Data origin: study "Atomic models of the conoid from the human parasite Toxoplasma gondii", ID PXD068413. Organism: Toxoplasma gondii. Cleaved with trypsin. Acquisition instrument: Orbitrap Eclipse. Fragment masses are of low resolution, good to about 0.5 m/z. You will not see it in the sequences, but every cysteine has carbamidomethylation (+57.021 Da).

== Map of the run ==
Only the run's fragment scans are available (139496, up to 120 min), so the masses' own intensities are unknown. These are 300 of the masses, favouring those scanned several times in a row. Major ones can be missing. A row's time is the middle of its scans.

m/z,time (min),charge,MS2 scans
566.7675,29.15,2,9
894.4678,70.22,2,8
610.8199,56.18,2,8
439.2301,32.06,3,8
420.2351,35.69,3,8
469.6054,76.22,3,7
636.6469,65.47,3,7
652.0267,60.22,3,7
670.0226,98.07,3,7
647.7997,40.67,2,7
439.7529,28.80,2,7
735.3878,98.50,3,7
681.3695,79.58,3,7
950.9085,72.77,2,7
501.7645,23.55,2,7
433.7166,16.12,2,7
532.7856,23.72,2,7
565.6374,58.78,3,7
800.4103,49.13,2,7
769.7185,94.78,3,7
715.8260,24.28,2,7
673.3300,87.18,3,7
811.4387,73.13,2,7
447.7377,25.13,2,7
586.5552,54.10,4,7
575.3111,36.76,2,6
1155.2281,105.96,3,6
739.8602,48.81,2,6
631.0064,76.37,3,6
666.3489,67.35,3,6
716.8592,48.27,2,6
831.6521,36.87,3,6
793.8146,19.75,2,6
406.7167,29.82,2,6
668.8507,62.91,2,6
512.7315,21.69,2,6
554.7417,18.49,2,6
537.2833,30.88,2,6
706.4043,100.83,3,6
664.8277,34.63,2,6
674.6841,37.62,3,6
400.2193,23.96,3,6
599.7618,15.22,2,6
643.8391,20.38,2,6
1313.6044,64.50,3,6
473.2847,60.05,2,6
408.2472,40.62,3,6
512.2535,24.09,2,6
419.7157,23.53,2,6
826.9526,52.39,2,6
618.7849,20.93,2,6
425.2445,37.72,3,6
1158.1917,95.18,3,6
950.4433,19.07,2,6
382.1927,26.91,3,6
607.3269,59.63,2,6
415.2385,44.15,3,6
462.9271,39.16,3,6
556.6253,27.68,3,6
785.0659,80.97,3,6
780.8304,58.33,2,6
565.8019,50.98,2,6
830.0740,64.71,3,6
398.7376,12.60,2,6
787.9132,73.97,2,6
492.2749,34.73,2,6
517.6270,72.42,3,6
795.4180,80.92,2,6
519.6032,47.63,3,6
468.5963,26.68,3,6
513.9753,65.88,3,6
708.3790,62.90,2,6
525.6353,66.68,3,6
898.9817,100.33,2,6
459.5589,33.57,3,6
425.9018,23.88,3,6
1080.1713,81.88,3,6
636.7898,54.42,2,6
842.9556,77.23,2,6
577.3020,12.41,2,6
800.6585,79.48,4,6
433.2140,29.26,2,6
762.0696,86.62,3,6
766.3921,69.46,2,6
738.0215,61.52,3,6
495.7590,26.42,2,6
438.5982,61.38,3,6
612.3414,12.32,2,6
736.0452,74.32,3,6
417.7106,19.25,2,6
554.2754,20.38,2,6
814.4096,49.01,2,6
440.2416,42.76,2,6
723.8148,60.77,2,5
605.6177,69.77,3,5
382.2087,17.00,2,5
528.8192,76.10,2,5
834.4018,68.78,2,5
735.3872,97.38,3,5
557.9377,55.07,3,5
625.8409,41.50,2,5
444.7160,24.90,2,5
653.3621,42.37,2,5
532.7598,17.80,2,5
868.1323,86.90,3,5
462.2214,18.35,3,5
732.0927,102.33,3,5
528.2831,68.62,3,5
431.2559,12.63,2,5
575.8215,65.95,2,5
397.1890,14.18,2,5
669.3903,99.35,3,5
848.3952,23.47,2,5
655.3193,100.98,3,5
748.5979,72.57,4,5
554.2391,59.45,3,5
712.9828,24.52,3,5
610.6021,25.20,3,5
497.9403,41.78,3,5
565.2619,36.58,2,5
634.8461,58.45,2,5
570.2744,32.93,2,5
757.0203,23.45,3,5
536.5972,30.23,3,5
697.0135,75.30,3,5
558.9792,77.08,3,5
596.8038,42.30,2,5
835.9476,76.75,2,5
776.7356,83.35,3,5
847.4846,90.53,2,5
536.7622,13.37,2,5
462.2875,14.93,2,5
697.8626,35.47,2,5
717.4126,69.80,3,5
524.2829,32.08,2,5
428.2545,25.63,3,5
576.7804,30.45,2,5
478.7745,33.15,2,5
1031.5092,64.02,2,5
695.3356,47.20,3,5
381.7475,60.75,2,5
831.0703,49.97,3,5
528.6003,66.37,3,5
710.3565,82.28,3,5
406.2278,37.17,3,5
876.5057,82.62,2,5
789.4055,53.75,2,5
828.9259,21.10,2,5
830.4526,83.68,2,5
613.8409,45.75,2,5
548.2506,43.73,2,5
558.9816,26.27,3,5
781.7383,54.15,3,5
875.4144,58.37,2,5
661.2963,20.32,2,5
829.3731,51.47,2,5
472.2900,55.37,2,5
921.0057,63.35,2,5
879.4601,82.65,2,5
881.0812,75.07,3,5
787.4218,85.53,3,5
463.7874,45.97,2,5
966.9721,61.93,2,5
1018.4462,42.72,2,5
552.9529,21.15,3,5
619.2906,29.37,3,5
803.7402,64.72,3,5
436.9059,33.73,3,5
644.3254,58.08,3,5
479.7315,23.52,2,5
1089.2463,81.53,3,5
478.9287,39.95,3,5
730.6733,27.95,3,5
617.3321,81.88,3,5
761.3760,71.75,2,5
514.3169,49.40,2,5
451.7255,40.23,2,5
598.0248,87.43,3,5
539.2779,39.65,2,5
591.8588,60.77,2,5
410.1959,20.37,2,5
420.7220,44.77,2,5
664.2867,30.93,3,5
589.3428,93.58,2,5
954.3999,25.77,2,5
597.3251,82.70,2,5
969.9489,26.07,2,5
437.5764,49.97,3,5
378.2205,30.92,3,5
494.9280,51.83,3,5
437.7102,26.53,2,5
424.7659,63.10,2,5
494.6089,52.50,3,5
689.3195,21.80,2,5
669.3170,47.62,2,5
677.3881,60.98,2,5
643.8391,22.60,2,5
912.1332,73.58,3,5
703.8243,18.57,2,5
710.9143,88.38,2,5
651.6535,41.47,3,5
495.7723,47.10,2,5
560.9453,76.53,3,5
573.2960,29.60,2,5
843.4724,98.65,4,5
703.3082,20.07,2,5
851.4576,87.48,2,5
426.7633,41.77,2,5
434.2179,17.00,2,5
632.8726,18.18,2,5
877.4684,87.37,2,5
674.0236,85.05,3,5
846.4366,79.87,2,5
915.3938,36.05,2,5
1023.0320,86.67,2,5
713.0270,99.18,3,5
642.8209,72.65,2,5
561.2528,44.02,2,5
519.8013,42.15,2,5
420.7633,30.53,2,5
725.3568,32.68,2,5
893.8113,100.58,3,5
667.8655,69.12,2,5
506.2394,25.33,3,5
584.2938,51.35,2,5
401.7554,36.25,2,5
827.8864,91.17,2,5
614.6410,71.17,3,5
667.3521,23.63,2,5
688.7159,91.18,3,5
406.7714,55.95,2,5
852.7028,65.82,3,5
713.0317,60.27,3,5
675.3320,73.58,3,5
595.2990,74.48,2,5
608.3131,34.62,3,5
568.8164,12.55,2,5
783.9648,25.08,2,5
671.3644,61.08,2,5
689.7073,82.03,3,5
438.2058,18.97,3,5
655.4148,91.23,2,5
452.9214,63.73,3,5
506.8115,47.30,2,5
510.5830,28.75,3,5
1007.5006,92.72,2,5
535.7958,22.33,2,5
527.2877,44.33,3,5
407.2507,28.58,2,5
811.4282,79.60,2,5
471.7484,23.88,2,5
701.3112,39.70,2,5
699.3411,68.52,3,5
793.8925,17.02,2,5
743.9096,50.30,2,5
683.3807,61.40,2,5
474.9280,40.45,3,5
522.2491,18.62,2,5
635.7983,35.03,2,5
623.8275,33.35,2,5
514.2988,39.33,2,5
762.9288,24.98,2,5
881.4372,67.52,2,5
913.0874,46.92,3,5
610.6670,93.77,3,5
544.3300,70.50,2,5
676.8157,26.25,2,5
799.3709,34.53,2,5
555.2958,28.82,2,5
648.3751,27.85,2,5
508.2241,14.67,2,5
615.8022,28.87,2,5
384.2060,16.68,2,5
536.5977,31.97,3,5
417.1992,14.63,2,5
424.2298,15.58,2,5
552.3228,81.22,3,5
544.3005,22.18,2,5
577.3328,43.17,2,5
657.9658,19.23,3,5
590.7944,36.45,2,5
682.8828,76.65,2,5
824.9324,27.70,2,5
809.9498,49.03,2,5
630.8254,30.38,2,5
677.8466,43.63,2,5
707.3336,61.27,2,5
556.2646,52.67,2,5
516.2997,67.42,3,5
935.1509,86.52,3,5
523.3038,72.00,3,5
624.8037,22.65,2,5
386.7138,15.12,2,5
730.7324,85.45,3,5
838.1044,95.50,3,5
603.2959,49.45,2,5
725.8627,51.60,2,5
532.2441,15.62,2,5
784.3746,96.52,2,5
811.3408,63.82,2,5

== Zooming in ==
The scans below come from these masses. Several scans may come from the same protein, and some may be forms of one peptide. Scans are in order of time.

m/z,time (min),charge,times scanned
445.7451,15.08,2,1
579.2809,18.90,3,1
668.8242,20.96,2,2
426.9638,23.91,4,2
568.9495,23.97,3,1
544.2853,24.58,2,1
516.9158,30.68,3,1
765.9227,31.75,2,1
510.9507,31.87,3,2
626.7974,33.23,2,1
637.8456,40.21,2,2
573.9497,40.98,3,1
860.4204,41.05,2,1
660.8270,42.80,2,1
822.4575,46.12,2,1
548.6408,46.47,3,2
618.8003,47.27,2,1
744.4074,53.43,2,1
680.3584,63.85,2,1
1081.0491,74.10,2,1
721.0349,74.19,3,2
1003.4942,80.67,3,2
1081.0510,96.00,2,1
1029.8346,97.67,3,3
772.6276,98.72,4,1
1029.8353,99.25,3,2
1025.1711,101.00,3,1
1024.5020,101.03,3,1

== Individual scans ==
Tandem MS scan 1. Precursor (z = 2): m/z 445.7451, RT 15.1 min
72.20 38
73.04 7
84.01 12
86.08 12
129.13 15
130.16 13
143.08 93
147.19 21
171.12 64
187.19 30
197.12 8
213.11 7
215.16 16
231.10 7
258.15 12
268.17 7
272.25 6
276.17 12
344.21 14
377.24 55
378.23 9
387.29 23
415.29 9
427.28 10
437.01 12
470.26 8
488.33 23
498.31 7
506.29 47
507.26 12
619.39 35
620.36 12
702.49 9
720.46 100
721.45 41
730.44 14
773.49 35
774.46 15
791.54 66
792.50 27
Peptide candidates:
- VATLETEK (firm)
Fragment annotation:
86.08: Imm-L/I
129.13: y1-H2O
143.08: a2
147.19: y1
171.12: b2
258.15: y2-H2O
272.25: b3
276.17: y2
377.24: y3
378.23: y3 isotope
387.29: y7-H2O 2+
437.01: precursor-H2O 2+
488.33: y4-H2O
506.29: y4
507.26: y4 isotope
619.39: y5
620.36: y5 isotope
702.49: y6-H2O
720.46: y6
721.45: y6 isotope
791.54: y7
792.50: y7 isotope

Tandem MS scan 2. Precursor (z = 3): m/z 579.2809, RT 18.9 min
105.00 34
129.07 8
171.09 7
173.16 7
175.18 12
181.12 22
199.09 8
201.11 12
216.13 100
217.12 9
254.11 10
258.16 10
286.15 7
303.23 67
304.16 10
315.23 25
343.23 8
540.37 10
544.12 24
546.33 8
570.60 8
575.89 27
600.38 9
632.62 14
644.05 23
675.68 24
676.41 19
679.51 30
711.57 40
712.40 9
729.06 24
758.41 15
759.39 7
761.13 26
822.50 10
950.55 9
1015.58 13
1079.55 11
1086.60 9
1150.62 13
Peptide candidates:
- SQVASLAEQM[Oxidation]EKDQR (firm)
Fragment annotation:
175.18: y1
199.09: b2-NH3
216.13: b2
286.15: y2-NH3
303.23: y2
315.23: b3
540.37: y8 2+
546.33: y4
575.89: y9 2+
632.62: y10 2+
675.68: y11 2+
711.57: y12 2+
761.13: y13 2+
822.50: y6
950.55: y7
1079.55: y8
1150.62: y9

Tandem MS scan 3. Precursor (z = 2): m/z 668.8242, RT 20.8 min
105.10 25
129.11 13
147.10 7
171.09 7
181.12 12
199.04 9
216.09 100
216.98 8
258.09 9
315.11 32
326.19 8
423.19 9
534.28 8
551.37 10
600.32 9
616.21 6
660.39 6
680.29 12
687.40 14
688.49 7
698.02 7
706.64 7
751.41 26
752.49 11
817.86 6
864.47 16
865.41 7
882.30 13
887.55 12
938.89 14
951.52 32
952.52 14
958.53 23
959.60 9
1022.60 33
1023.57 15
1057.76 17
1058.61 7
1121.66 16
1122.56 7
Against scan 2, the neutral mass is about 399.19 Da lighter. Recurring here: scan 2's b2 and b3. Shifted by that mass: scan 2's y4 to 147.10 (y1 here), y6 to 423.19 (y3 here), y7 to 551.37 (y4 here), y8 to 680.29 (y5 here), y9 to 751.41 (y6 here).
Peptide candidates:
- SQVASLAEQM[Oxidation]EK (firm)
Fragment annotation:
129.11: y1-H2O
147.10: y1
199.04: b2-NH3
216.09: b2
258.09: y2-H2O
315.11: b3
423.19: y3
534.28: y4-NH3
551.37: y4
680.29: y5
751.41: y6
752.49: y6 isotope
864.47: y7
865.41: y7 isotope
951.52: y8
952.52: y8 isotope
1022.60: y9
1023.57: y9 isotope
1121.66: y10
1122.56: y10 isotope

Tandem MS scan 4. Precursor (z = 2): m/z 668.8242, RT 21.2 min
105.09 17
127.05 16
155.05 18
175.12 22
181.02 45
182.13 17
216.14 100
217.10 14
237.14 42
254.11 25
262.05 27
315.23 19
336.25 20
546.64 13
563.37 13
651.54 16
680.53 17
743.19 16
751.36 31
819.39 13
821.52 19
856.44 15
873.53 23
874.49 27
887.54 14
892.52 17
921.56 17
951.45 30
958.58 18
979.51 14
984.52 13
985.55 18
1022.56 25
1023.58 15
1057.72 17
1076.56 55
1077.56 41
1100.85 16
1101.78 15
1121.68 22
The same precursor as scan 3 and at about the same time. Shared peaks include scan 3's b2, b3, y6, y8, y9 and y10.
Peptide candidates:
- SQVASLAEQM[Oxidation]EK (good)
Fragment annotation:
216.14: b2
315.23: b3
751.36: y6
951.45: y8
1022.56: y9
1023.58: y9 isotope
1121.68: y10

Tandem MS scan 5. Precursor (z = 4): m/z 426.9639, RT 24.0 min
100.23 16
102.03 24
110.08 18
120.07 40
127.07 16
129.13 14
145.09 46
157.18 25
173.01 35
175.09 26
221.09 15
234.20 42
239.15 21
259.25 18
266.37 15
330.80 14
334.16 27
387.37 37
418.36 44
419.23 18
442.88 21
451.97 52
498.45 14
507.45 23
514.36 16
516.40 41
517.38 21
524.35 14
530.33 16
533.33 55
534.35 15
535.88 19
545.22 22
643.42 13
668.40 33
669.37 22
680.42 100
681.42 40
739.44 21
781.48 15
Peptide candidates:
- VRECEEEIESLRR (firm)
Fragment annotation:
175.09: y1
239.15: b2-NH3
266.37: y4 2+
330.80: y5 2+
387.37: y6 2+
442.88: y7-H2O 2+
451.97: y7 2+
507.45: y8-H2O 2+
514.36: b8-H2O 2+ or y4-NH3
516.40: y8 2+
545.22: b4
643.42: y5-NH3

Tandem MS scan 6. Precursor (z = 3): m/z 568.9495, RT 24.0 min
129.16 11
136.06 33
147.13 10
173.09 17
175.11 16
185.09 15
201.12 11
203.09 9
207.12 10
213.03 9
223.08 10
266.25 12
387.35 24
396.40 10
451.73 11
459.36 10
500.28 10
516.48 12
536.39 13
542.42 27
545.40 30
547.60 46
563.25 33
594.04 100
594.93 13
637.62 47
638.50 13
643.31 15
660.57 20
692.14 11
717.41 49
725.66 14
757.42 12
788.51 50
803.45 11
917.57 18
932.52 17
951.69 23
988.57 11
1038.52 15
Same neutral mass as scan 5, at another charge and at about the same time. The peaks in common include that scan's b4, y1, y4 2+, y6 2+, y7 2+ and y8 2+.
Peptide candidates:
- VRECEEEIESLRR (firm)
Fragment annotation:
175.11: y1
223.08: y3 2+
266.25: y4 2+
387.35: y6 2+
451.73: y7 2+
516.48: y8 2+
536.39: y12 3+
545.40: b4
563.25: precursor-H2O 3+
660.57: y5
725.66: y11 2+
803.45: b6 or y12 2+
932.52: b7

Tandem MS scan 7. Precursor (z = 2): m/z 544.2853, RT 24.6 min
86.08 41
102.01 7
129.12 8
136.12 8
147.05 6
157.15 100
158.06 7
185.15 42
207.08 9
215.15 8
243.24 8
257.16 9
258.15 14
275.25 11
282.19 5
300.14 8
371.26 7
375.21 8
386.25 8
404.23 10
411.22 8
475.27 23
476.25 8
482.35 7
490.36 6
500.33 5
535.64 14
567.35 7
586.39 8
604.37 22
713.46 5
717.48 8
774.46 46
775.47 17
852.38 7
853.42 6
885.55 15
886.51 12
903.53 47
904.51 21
Peptide candidates:
- ALEGLEAEQK (firm)
Fragment annotation:
86.08: Imm-L/I
129.12: y1-H2O
147.05: y1
157.15: a2
185.15: b2
257.16: y2-H2O
258.15: y2-NH3
275.25: y2
371.26: b4
386.25: y3-H2O
404.23: y3
475.27: y4
476.25: y4 isotope
535.64: precursor-H2O 2+
586.39: y5-H2O
604.37: y5
717.48: y6
774.46: y7
775.47: y7 isotope
885.55: y8-H2O
903.53: y8
904.51: y8 isotope

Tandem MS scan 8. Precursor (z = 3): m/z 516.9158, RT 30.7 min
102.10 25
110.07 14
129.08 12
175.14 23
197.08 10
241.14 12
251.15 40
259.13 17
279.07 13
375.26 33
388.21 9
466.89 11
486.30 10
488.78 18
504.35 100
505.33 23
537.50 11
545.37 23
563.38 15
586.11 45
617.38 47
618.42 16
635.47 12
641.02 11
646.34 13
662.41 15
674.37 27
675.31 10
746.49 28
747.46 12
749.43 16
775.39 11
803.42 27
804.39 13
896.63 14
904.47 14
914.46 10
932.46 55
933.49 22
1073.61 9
Relative to scan 6, the neutral mass is about 156.10 Da lighter. Recurring here: scan 6's b4, b7 and y1. Shifted by that mass: that scan's y5 to 504.35 (y4 here).
Peptide candidates:
- VRECEEEIESLR (firm)
Fragment annotation:
175.14: y1
375.26: y3
466.89: b7 2+
486.30: y4-H2O
504.35: y4
505.33: y4 isotope
545.37: b4
617.38: y5
618.42: y5 isotope
646.34: a5
674.37: b5
675.31: b5 isotope
746.49: y6
747.46: y6 isotope
803.42: b6
804.39: b6 isotope
914.46: b7-H2O
932.46: b7
933.49: b7 isotope

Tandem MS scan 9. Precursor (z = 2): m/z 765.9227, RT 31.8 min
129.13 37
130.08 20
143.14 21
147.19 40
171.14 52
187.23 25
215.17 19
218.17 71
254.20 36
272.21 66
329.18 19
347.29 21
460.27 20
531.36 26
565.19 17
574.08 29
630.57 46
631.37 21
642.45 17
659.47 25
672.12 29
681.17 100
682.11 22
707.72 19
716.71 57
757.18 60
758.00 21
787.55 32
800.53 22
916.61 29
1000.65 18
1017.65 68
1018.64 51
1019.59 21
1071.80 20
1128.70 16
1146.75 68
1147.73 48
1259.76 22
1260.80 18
Relative to scan 1, this peptide measures about 640.36 Da heavier. Shared peaks include that scan's b2, b3 and y1. Moved by the same mass: scan 1's y2 to 916.61 (y8 here), y3 to 1017.65 (y9 here), y4 to 1146.75 (y10 here), y5 to 1259.76 (y11 here).
Peptide candidates:
- VATLETEKQALEAK (firm)
Fragment annotation:
129.13: y1-H2O
143.14: a2
147.19: y1
171.14: b2
218.17: y2
254.20: b3-H2O
272.21: b3
329.18: y3-H2O
347.29: y3
460.27: y4
531.36: y5
574.08: y10 2+
630.57: y11 2+
642.45: y6-NH3
659.47: y6
672.12: y12-H2O 2+
681.17: y12 2+
716.71: y13 2+
757.18: precursor-H2O 2+
787.55: y7
916.61: y8
1000.65: b9
1017.65: y9
1018.64: y9 isotope
1128.70: y10-H2O
1146.75: y10
1147.73: y10 isotope
1259.76: y11
1260.80: y11 isotope

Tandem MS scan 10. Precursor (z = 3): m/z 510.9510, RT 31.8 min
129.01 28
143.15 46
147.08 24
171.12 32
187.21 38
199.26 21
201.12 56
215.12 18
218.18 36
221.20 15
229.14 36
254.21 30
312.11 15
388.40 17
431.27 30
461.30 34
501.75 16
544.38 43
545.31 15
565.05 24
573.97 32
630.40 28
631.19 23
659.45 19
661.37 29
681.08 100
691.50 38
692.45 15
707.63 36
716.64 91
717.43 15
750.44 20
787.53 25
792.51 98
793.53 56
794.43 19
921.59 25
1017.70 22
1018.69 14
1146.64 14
Same neutral mass as scan 9, at another charge and at about the same time. Recurring here: that scan's y6, y7, y9, y10, y10 2+, y11 2+, y12 2+ and y13 2+.
Peptide candidates:
- VATLETEKQALEAK (firm)
Fragment annotation:
129.01: y1-H2O
143.15: a2
147.08: y1
171.12: b2
218.18: y2
254.21: b3-H2O
565.05: y10-H2O 2+
573.97: y10 2+
630.40: y11 2+
659.45: y6
681.08: y12 2+
716.64: y13 2+
787.53: y7
1017.70: y9
1018.69: y9 isotope
1146.64: y10

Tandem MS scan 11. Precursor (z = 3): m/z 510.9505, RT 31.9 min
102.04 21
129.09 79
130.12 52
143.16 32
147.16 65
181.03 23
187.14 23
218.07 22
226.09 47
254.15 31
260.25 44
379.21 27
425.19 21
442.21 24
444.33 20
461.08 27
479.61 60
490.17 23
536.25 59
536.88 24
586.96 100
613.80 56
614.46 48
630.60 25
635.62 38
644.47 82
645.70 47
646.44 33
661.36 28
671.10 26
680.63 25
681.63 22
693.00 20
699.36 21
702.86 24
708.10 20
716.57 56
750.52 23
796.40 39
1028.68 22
The same neutral mass as scan 9, at another charge and at about the same time. Recurring here: scan 9's y1, y2, y11 2+ and y13 2+.
Peptide candidates:
- VATLETEKQALEAK (good)
Fragment annotation:
129.09: y1-H2O
143.16: a2
147.16: y1
218.07: y2
254.15: b3-H2O
442.21: y4-H2O
536.25: b10 2+
630.60: y11 2+
680.63: y12 2+
693.00: b13 2+
716.57: y13 2+

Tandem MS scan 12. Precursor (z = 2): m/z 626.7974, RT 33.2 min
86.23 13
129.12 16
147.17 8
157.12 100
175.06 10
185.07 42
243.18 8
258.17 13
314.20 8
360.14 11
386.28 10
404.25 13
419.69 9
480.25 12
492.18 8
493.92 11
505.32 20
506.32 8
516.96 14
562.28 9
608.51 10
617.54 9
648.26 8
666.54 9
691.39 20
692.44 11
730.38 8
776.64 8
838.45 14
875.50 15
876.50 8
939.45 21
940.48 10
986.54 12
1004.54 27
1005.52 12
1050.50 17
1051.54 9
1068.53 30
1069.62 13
Peptide candidates:
- ALETM[Oxidation]WTEQK (firm)
Fragment annotation:
86.23: Imm-L/I
129.12: y1-H2O
147.17: y1
157.12: a2
185.07: b2
258.17: y2-NH3
314.20: b3
386.28: y3-H2O
404.25: y3
419.69: y6 2+
505.32: y4
506.32: y4 isotope
562.28: b5
691.39: y5
692.44: y5 isotope
730.38: b6-H2O
838.45: y6
939.45: y7
940.48: y7 isotope
1050.50: y8-H2O
1051.54: y8-H2O isotope
1068.53: y8
1069.62: y8 isotope

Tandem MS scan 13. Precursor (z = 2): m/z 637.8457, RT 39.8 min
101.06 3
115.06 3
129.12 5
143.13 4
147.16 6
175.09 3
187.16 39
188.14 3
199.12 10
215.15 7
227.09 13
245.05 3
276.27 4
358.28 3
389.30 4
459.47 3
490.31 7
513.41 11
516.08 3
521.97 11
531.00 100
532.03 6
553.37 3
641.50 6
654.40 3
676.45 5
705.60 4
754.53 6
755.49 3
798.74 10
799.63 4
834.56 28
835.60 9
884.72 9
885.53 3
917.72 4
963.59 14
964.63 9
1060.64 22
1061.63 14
Peptide candidates:
- TLPEGTSVTLEK (firm)
Fragment annotation:
129.12: y1-H2O
147.16: y1
187.16: a2
215.15: b2
276.27: y2
389.30: y3
490.31: y4
521.97: y10-H2O 2+
531.00: y10 2+
676.45: y6
834.56: y8
835.60: y8 isotope
963.59: y9
964.63: y9 isotope
1060.64: y10
1061.63: y10 isotope

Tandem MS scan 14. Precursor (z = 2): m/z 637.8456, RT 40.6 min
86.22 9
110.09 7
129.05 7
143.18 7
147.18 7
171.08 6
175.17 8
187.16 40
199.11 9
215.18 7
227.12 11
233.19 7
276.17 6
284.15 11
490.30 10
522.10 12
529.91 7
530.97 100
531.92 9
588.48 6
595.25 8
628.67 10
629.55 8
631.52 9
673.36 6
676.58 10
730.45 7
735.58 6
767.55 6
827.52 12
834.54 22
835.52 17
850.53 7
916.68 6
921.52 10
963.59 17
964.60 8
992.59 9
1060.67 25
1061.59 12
Same precursor as scan 13. Recurring here: scan 13's y1, y2, y4, y6, y8, y9, y10 and y10 2+.
Peptide candidates:
- TLPEGTSVTLEK (firm)
Fragment annotation:
86.22: Imm-L/I
147.18: y1
187.16: a2
215.18: b2
276.17: y2
284.15: a3
490.30: y4
522.10: y10-H2O 2+
530.97: y10 2+
628.67: precursor-H2O 2+
676.58: y6
767.55: b8-H2O
834.54: y8
963.59: y9
964.60: y9 isotope
1060.67: y10
1061.59: y10 isotope

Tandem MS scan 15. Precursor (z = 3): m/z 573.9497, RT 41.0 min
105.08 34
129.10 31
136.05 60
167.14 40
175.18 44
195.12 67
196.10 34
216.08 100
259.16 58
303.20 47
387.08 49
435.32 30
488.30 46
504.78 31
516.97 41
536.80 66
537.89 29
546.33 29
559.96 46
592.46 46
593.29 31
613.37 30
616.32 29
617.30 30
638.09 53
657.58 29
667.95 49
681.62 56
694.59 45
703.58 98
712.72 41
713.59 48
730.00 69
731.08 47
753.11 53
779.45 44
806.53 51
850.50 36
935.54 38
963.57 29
Compared with scan 2, this peptide measures about 15.99 Da lighter. Recurring here: that scan's b2, y1, y2 and y4. Moved by the same mass, divided by the ion's charge: scan 2's y6 to 806.53, y11 2+ to 667.95, y12 2+ to 703.58, y13 2+ to 753.11.
Peptide candidates:
- SQVASLAEQMEKDQR (firm)
Fragment annotation:
175.18: y1
216.08: b2
303.20: y2
546.33: y4
657.58: b7
667.95: y11 2+
703.58: y12 2+
753.11: y13 2+
806.53: y6

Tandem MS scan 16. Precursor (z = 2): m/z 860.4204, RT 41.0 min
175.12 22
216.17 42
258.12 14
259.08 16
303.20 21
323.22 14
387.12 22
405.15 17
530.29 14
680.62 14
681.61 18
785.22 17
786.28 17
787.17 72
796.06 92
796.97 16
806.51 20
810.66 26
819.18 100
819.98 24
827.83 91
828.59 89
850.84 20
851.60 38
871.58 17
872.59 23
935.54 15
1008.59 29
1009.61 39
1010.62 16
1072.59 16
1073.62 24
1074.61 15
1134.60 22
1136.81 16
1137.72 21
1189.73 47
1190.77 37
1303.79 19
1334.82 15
The same neutral mass as scan 15, at another charge and at about the same time. The peaks in common include scan 15's b2, y1, y2 and y6.
Peptide candidates:
- SQVASLAEQMEKDQR (good)
Fragment annotation:
175.12: y1
216.17: b2
303.20: y2
806.51: y6
851.60: precursor-H2O 2+
1134.60: y9
1334.82: y11

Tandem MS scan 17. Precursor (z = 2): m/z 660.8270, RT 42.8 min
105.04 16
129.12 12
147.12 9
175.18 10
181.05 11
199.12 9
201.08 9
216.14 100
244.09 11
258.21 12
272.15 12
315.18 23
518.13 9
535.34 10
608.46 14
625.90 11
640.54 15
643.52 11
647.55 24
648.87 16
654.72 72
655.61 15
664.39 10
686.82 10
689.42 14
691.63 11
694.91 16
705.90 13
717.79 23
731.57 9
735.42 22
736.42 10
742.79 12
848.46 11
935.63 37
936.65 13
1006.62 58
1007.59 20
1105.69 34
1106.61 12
Against scan 3, this peptide measures about 15.99 Da lighter. Recurring here: that scan's b2, b3 and y1. Shifted by that mass: that scan's y4 to 535.34, y5 to 664.39, y6 to 735.42, y7 to 848.46, y8 to 935.63.
Peptide candidates:
- SQVASLAEQMEK (firm)
Fragment annotation:
129.12: y1-H2O
147.12: y1
199.12: b2-NH3
216.14: b2
258.21: y2-H2O
315.18: b3
535.34: y4
664.39: y5
735.42: y6
736.42: y6 isotope
848.46: y7
935.63: y8
936.65: y8 isotope
1006.62: y9
1007.59: y9 isotope
1105.69: y10
1106.61: y10 isotope

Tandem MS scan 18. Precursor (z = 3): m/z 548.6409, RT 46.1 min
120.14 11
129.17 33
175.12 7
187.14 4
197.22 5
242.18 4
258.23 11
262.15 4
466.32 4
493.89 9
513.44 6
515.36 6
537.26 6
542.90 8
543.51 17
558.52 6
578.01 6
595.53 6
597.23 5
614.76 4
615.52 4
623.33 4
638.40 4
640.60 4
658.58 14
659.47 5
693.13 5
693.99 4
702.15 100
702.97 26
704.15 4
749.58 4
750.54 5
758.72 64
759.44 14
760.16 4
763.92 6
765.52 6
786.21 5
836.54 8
Peptide candidates:
- KLSSLEQEVDAIRR (firm)
Fragment annotation:
175.12: y1
242.18: b2
258.23: y4 2+
493.89: y8 2+
515.36: y4
542.90: precursor-H2O 3+
558.52: y9 2+
614.76: y10 2+
658.58: y11 2+ or b6
702.15: y12 2+
758.72: y13 2+

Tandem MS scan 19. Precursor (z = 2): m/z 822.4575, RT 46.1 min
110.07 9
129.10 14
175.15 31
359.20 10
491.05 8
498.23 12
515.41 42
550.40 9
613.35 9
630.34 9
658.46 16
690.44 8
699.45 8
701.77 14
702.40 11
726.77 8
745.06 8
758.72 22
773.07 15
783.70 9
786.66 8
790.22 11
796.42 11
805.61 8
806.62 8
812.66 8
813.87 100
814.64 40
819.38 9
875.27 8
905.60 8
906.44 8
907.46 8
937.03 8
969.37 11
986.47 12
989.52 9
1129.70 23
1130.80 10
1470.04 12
The same neutral mass as scan 18, in a different charge state and at about the same time. Recurring here: scan 18's y1, y4 and y13 2+.
Peptide candidates:
- KLSSLEQEVDAIRR (firm)
Fragment annotation:
175.15: y1
515.41: y4
613.35: y5-NH3
630.34: y5
658.46: b6
758.72: y13 2+
786.66: b7
813.87: precursor-H2O 2+
986.47: y8
1129.70: b10
1130.80: b10 isotope
1470.04: b13

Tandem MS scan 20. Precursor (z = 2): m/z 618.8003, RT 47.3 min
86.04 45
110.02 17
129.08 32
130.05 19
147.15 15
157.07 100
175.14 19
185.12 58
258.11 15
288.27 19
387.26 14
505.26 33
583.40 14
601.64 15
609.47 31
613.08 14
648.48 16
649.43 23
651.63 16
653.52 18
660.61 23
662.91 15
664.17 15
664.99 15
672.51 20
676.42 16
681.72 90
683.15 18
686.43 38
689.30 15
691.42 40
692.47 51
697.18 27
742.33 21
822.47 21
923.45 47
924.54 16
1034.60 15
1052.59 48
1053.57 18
Relative to scan 12, the neutral mass is about 15.99 Da lighter. Recurring here: scan 12's b2, y1, y4 and y5. Moved by the same mass: scan 12's y6 to 822.47, y7 to 923.45, y8 to 1052.59.
Peptide candidates:
- ALETMWTEQK (firm)
Fragment annotation:
86.04: Imm-L/I
129.08: y1-H2O
147.15: y1
157.07: a2
185.12: b2
258.11: y2-NH3
387.26: a4 or y3-NH3
505.26: y4
583.40: y9 2+
609.47: precursor-H2O 2+
691.42: y5
822.47: y6
923.45: y7
924.54: y7 isotope
1034.60: y8-H2O
1052.59: y8
1053.57: y8 isotope

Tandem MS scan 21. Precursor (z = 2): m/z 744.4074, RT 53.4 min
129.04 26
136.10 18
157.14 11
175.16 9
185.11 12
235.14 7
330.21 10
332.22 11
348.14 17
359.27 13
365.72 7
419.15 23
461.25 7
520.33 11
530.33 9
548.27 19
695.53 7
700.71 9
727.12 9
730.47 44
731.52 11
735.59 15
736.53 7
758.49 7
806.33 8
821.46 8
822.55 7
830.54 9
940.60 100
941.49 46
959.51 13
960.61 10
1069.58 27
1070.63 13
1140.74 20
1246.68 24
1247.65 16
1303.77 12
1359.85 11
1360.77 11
Against scan 19, the neutral mass is about 156.10 Da lighter. Shared peaks include that scan's y1. Shifted by that mass: scan 19's y4 to 359.27 (y3 here), y8 to 830.54 (y7 here).
Peptide candidates:
- KLSSLEQEVDAIR (firm)
Fragment annotation:
157.14: y1-H2O
175.16: y1
359.27: y3
735.59: precursor-H2O 2+
758.49: a7
830.54: y7
959.51: y8
1246.68: y11
1247.65: y11 isotope
1359.85: y12
1360.77: y12 isotope

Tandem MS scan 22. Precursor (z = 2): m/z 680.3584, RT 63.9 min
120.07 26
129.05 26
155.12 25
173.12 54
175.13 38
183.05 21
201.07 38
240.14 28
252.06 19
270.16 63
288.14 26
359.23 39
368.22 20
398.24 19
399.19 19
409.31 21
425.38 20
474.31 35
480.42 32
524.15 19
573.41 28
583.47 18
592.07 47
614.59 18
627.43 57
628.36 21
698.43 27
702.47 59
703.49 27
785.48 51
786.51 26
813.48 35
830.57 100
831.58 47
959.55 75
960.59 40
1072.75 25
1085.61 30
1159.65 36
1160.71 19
Relative to scan 21, the neutral mass is about 128.10 Da lighter. Recurring here: scan 21's y1, y3, y7 and y8.
Peptide candidates:
- LSSLEQEVDAIR (firm)
Fragment annotation:
173.12: a2
175.13: y1
183.05: b2-H2O
201.07: b2
270.16: b3-H2O or y2-H2O
288.14: b3 or y2
359.23: y3
474.31: y4
480.42: y8 2+
573.41: y5
702.47: y6
703.49: y6 isotope
813.48: y7-NH3
830.57: y7
831.58: y7 isotope
959.55: y8
960.59: y8 isotope
1072.75: y9
1159.65: y10
1160.71: y10 isotope

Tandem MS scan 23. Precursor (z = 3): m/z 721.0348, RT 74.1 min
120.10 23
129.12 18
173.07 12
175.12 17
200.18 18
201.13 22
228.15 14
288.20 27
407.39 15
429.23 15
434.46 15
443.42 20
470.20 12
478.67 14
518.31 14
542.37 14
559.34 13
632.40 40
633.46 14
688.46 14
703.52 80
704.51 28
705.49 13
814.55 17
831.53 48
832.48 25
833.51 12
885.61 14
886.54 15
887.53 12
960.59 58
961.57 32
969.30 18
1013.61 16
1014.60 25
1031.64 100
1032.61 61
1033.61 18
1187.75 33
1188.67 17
Peptide candidates:
- QVAFLEQSAGVAEQANTELR (firm)
Fragment annotation:
120.10: Imm-F
175.12: y1
228.15: b2
288.20: y2
429.23: b4-NH3
518.31: y4
542.37: b5-NH3
559.34: b5
632.40: y5
633.46: y5 isotope
688.46: b6
703.52: y6
704.51: y6 isotope
814.55: y7-NH3
831.53: y7
832.48: y7 isotope
885.61: b8-H2O
886.54: b8-NH3
960.59: y8
961.57: y8 isotope
1013.61: y9-H2O or b10-H2O
1014.60: y9-NH3 or b10-NH3
1031.64: y9 or b10
1187.75: y11
1188.67: y11 isotope

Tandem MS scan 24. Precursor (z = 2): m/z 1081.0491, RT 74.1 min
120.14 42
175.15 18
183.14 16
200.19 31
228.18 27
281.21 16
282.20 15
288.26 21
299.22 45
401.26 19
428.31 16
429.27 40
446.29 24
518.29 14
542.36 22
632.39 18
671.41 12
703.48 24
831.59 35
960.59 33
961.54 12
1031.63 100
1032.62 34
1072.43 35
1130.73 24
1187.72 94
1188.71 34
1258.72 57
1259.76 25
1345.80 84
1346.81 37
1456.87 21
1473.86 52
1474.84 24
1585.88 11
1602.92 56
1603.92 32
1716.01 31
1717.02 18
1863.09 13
The same neutral mass as scan 23, in a different charge state and at about the same time. Shared peaks include scan 23's y1, y2, y4, y5, y6, y7, y8 and y11.
Peptide candidates:
- QVAFLEQSAGVAEQANTELR (firm)
Fragment annotation:
120.14: Imm-F
175.15: y1
200.19: a2
228.18: b2
281.21: b3-H2O
288.26: y2
299.22: b3
428.31: b4-H2O
429.27: b4-NH3
446.29: b4
518.29: y4
542.36: b5-NH3
632.39: y5
671.41: b6-NH3
703.48: y6
831.59: y7
960.59: y8
961.54: y8 isotope
1031.63: y9 or b10
1072.43: precursor-H2O 2+
1130.73: y10 or b11
1187.72: y11
1188.71: y11 isotope
1258.72: y12
1259.76: y12 isotope
1345.80: y13
1346.81: y13 isotope
1456.87: y14-NH3
1473.86: y14
1474.84: y14 isotope
1585.88: y15-NH3
1602.92: y15
1603.92: y15 isotope
1716.01: y16
1717.02: y16 isotope
1863.09: y17

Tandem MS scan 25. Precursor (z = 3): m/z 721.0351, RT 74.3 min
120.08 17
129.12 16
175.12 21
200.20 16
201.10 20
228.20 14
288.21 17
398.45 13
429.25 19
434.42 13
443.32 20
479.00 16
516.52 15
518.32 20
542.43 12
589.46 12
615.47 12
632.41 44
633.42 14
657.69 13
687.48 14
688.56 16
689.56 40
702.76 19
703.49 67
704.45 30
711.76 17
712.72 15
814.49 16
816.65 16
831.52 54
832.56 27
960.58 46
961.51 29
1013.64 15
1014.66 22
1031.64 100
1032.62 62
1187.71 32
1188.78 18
The same neutral mass as scan 24, at another charge and at about the same time. The peaks in common include that scan's y1, y2, y4, y5, y6, y7, y8 and y11.
Peptide candidates:
- QVAFLEQSAGVAEQANTELR (firm)
Fragment annotation:
120.08: Imm-F
175.12: y1
200.20: a2
228.20: b2
288.21: y2
429.25: b4-NH3
516.52: b10 2+ or y9 2+
518.32: y4
542.43: b5-NH3
615.47: y5-NH3
632.41: y5
633.42: y5 isotope
688.56: b6
703.49: y6
704.45: y6 isotope
814.49: y7-NH3
816.65: b7
831.52: y7
832.56: y7 isotope
960.58: y8
961.51: y8 isotope
1013.64: y9-H2O or b10-H2O
1014.66: y9-NH3 or b10-NH3
1031.64: y9 or b10
1187.71: y11
1188.78: y11 isotope

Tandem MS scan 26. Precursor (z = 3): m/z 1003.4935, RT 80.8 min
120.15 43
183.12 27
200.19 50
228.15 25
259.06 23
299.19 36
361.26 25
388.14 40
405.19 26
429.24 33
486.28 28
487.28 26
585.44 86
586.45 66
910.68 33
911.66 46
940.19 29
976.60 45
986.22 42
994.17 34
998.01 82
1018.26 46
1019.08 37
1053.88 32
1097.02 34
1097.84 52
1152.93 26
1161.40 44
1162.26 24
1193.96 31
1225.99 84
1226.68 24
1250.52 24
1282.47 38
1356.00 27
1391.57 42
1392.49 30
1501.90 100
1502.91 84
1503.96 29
Peptide candidates:
- QVAFLEQSAGVAEQANTELRNEM[Oxidation]DTLK (good)
Fragment annotation:
120.15: Imm-F
200.19: a2
228.15: b2
299.19: b3
361.26: y3
429.24: b4-NH3
940.19: y16 2+
994.17: b19 2+
1018.26: y18 2+
1053.88: y19 2+
1097.02: y20 2+
1161.40: y21 2+
1193.96: b22 2+
1225.99: y22 2+
1282.47: y23 2+
1356.00: y24 2+
1391.57: y25 2+

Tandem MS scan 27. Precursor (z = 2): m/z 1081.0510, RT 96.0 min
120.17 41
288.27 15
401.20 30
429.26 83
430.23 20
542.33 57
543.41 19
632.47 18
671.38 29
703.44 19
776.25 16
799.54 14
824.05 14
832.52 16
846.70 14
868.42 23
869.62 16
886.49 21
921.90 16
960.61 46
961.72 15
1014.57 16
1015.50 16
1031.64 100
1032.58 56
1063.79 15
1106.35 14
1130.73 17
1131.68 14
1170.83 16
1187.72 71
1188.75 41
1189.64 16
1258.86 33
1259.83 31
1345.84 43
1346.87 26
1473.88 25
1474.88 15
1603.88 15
Same precursor as scan 24, but 22 min later. The peaks in common include scan 24's y2, y5, y6, y8, y11, y12, y13 and y14.
Peptide candidates:
- QVAFLEQSAGVAEQANTELR (firm)
Fragment annotation:
120.17: Imm-F
288.27: y2
429.26: b4-NH3
430.23: b4-NH3 isotope
542.33: b5-NH3
543.41: b5-NH3 isotope
632.47: y5
671.38: b6-NH3
703.44: y6
799.54: b7-NH3
886.49: b8-NH3
960.61: y8
961.72: y8 isotope
1014.57: b10-NH3 or y9-NH3
1031.64: y9 or b10
1130.73: y10 or b11
1187.72: y11
1188.75: y11 isotope
1258.86: y12
1259.83: y12 isotope
1345.84: y13
1346.87: y13 isotope
1473.88: y14
1474.88: y14 isotope

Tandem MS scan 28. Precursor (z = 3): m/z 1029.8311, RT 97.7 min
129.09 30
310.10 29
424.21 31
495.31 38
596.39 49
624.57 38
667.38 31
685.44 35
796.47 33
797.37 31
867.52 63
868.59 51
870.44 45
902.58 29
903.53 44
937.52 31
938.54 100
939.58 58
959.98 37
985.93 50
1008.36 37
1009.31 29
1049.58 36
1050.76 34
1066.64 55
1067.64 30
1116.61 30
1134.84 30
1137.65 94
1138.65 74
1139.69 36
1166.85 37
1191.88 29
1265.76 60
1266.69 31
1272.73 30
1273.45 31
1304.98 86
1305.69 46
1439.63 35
Peptide candidates:
- VKEDVIAM[Oxidation]LTSETEM[Oxidation]LQAQAAEATANYK (firm)
Fragment annotation:
129.09: y1-H2O
310.10: y2
424.21: y3
495.31: y4
596.39: y5
667.38: y6
796.47: y7
867.52: y8
902.58: b8
938.54: y9
939.58: y9 isotope
1066.64: y10
1067.64: y10 isotope
1116.61: b10
1137.65: y11
1138.65: y11 isotope
1265.76: y12
1266.69: y12 isotope

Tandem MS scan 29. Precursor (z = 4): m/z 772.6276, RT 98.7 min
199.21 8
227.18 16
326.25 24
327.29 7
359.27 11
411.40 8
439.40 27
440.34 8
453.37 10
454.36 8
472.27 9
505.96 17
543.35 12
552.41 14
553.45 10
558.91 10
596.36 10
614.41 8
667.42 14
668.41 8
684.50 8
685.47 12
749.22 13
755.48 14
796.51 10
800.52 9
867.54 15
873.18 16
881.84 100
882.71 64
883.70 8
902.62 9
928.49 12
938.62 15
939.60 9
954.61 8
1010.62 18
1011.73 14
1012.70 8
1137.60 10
The same neutral mass as scan 28, at another charge. The peaks in common include that scan's b8, y5, y6, y7, y8, y9 and y11.
Peptide candidates:
- VKEDVIAM[Oxidation]LTSETEM[Oxidation]LQAQAAEATANYK (good)
Fragment annotation:
472.27: b4
543.35: a5
558.91: b10 2+
596.36: y5
667.42: y6
668.41: y6 isotope
684.50: b6
755.48: b7
796.51: y7
867.54: y8
902.62: b8
938.62: y9
939.60: y9 isotope
1137.60: y11

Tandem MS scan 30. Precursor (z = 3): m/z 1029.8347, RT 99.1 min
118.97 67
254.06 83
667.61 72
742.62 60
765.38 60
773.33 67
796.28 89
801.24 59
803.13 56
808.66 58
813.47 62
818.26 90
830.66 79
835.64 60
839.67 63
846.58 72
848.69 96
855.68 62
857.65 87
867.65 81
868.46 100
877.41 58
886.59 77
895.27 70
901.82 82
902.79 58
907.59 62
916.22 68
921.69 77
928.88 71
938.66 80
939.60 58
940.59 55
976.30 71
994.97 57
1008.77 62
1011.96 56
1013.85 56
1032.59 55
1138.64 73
The same neutral mass as scan 29, in a different charge state and at about the same time. Shared peaks include that scan's y6, y8 and y9.
Peptide candidates:
- VKEDVIAM[Oxidation]LTSETEM[Oxidation]LQAQAAEATANYK (good)
Fragment annotation:
667.61: y6
855.68: b15 2+
867.65: y8
938.66: y9
939.60: y9 isotope
976.30: b17 2+
1011.96: b18 2+

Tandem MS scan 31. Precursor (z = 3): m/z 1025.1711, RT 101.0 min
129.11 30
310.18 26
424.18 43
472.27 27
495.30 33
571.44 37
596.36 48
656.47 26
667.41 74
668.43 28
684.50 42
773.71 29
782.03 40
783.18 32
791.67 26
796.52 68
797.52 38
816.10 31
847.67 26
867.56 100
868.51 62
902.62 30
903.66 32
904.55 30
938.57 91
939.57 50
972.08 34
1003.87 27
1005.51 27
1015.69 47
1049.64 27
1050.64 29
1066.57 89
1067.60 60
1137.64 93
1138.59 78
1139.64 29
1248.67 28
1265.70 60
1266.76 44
Peptide candidates:
- VKEDVIAM[Oxidation]LTSETEMLQAQAAEATANYK isolated at M+2 (good)
Fragment annotation:
129.11: y1-H2O
310.18: y2
424.18: y3
472.27: b4
495.30: y4
571.44: b5
596.36: y5
656.47: a6
667.41: y6
668.43: y6 isotope
684.50: b6
782.03: b14 2+
796.52: y7
797.52: y7 isotope
847.67: b15 2+
867.56: y8
868.51: y8 isotope
902.62: b8
938.57: y9
939.57: y9 isotope
1003.87: b18 2+
1015.69: b9
1049.64: y10-NH3
1066.57: y10
1137.64: y11
1138.59: y11 isotope
1248.67: y12-NH3
1265.70: y12
1266.76: y12 isotope

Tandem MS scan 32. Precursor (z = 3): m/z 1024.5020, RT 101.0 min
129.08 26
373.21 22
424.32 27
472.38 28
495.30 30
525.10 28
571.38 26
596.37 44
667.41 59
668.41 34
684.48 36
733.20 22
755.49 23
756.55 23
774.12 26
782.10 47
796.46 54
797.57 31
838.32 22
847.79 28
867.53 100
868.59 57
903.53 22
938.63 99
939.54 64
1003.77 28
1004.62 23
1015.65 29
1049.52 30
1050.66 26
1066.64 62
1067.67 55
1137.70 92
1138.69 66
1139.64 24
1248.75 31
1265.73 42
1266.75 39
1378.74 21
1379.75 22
Compared with scan 28, the neutral mass is about 15.99 Da lighter. Recurring here: that scan's y5, y6, y7, y8, y9, y10, y11 and y12.
Peptide candidates:
- VKEDVIAM[Oxidation]LTSETEMLQAQAAEATANYK (good)
- VKEDVIAMLTSETEM[Oxidation]LQAQAAEATANYK (speculative)
Too few site-determining ions to place the modification firmly.
Fragment annotation, assuming the first:
424.32: y3
472.38: b4
495.30: y4
571.38: b5
596.37: y5
667.41: y6
668.41: y6 isotope
684.48: b6
755.49: b7 or y14 2+
782.10: b14 2+
796.46: y7
797.57: y7 isotope
847.79: b15 2+
867.53: y8
868.59: y8 isotope
938.63: y9
939.54: y9 isotope
1003.77: b18 2+
1015.65: b9
1049.52: y10-NH3
1066.64: y10
1137.70: y11
1265.73: y12
1266.75: y12 isotope
1378.74: y13
1379.75: y13 isotope

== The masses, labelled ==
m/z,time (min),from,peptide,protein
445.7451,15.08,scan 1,VATLETEK,Uncharacterized protein (A0A7J6K6Q1)
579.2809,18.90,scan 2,SQVASLAEQM[Oxidation]EKDQR,Uncharacterized protein (A0A7J6K6Q1)
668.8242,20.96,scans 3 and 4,SQVASLAEQM[Oxidation]EK,Uncharacterized protein (A0A7J6K6Q1)
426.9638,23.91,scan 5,VRECEEEIESLRR,Uncharacterized protein (A0A7J6K6Q1)
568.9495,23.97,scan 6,VRECEEEIESLRR,Uncharacterized protein (A0A7J6K6Q1)
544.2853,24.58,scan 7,ALEGLEAEQK,Uncharacterized protein (A0A7J6K6Q1)
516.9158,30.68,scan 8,VRECEEEIESLR,Uncharacterized protein (A0A7J6K6Q1)
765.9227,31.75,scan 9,VATLETEKQALEAK,Uncharacterized protein (A0A7J6K6Q1)
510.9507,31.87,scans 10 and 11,VATLETEKQALEAK,Uncharacterized protein (A0A7J6K6Q1)
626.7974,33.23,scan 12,ALETM[Oxidation]WTEQK,Uncharacterized protein (A0A7J6K6Q1)
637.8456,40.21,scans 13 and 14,TLPEGTSVTLEK,Uncharacterized protein (A0A7J6K6Q1)
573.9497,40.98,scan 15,SQVASLAEQMEKDQR,Uncharacterized protein (A0A7J6K6Q1)
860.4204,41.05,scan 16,SQVASLAEQMEKDQR,Uncharacterized protein (A0A7J6K6Q1)
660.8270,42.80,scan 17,SQVASLAEQMEK,Uncharacterized protein (A0A7J6K6Q1)
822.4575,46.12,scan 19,KLSSLEQEVDAIRR,Uncharacterized protein (A0A7J6K6Q1)
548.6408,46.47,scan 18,KLSSLEQEVDAIRR,Uncharacterized protein (A0A7J6K6Q1)
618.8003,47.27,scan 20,ALETMWTEQK,Uncharacterized protein (A0A7J6K6Q1)
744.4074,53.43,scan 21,KLSSLEQEVDAIR,Uncharacterized protein (A0A7J6K6Q1)
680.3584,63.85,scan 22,LSSLEQEVDAIR,Uncharacterized protein (A0A7J6K6Q1)
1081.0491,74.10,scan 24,QVAFLEQSAGVAEQANTELR,Uncharacterized protein (A0A7J6K6Q1)
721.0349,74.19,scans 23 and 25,QVAFLEQSAGVAEQANTELR,Uncharacterized protein (A0A7J6K6Q1)
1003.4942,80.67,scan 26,QVAFLEQSAGVAEQANTELRNEM[Oxidation]DTLK,Uncharacterized protein (A0A7J6K6Q1)
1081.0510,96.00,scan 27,QVAFLEQSAGVAEQANTELR,Uncharacterized protein (A0A7J6K6Q1)
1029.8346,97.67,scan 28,VKEDVIAM[Oxidation]LTSETEM[Oxidation]LQAQAAEATANYK,Uncharacterized protein (A0A7J6K6Q1)
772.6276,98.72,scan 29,VKEDVIAM[Oxidation]LTSETEM[Oxidation]LQAQAAEATANYK,Uncharacterized protein (A0A7J6K6Q1)
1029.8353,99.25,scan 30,VKEDVIAM[Oxidation]LTSETEM[Oxidation]LQAQAAEATANYK,Uncharacterized protein (A0A7J6K6Q1)
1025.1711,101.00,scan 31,VKEDVIAM[Oxidation]LTSETEMLQAQAAEATANYK isolated at M+2,Uncharacterized protein (A0A7J6K6Q1)
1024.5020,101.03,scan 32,VKEDVIAM[Oxidation]LTSETEMLQAQAAEATANYK (site uncertain),Uncharacterized protein (A0A7J6K6Q1)

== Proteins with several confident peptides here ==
- Scans 1, 2, 3, 4, 5, 6, 7, 8, 9, 10, 11, 12, 13, 14, 15, 16, 17, 18, 19, 20, 21, 22, 23, 24, 25, 26, 27, 28, 29, 30, 31 and 32: 15 peptides of Uncharacterized protein (TGRH88_028020, A0A7J6K6Q1). These scans cover residues 1144-1170, 1189-1215, 1227-1269, 1282-1295, 1312-1321, 1362-1373 and 1406-1415 of its 2595 residues.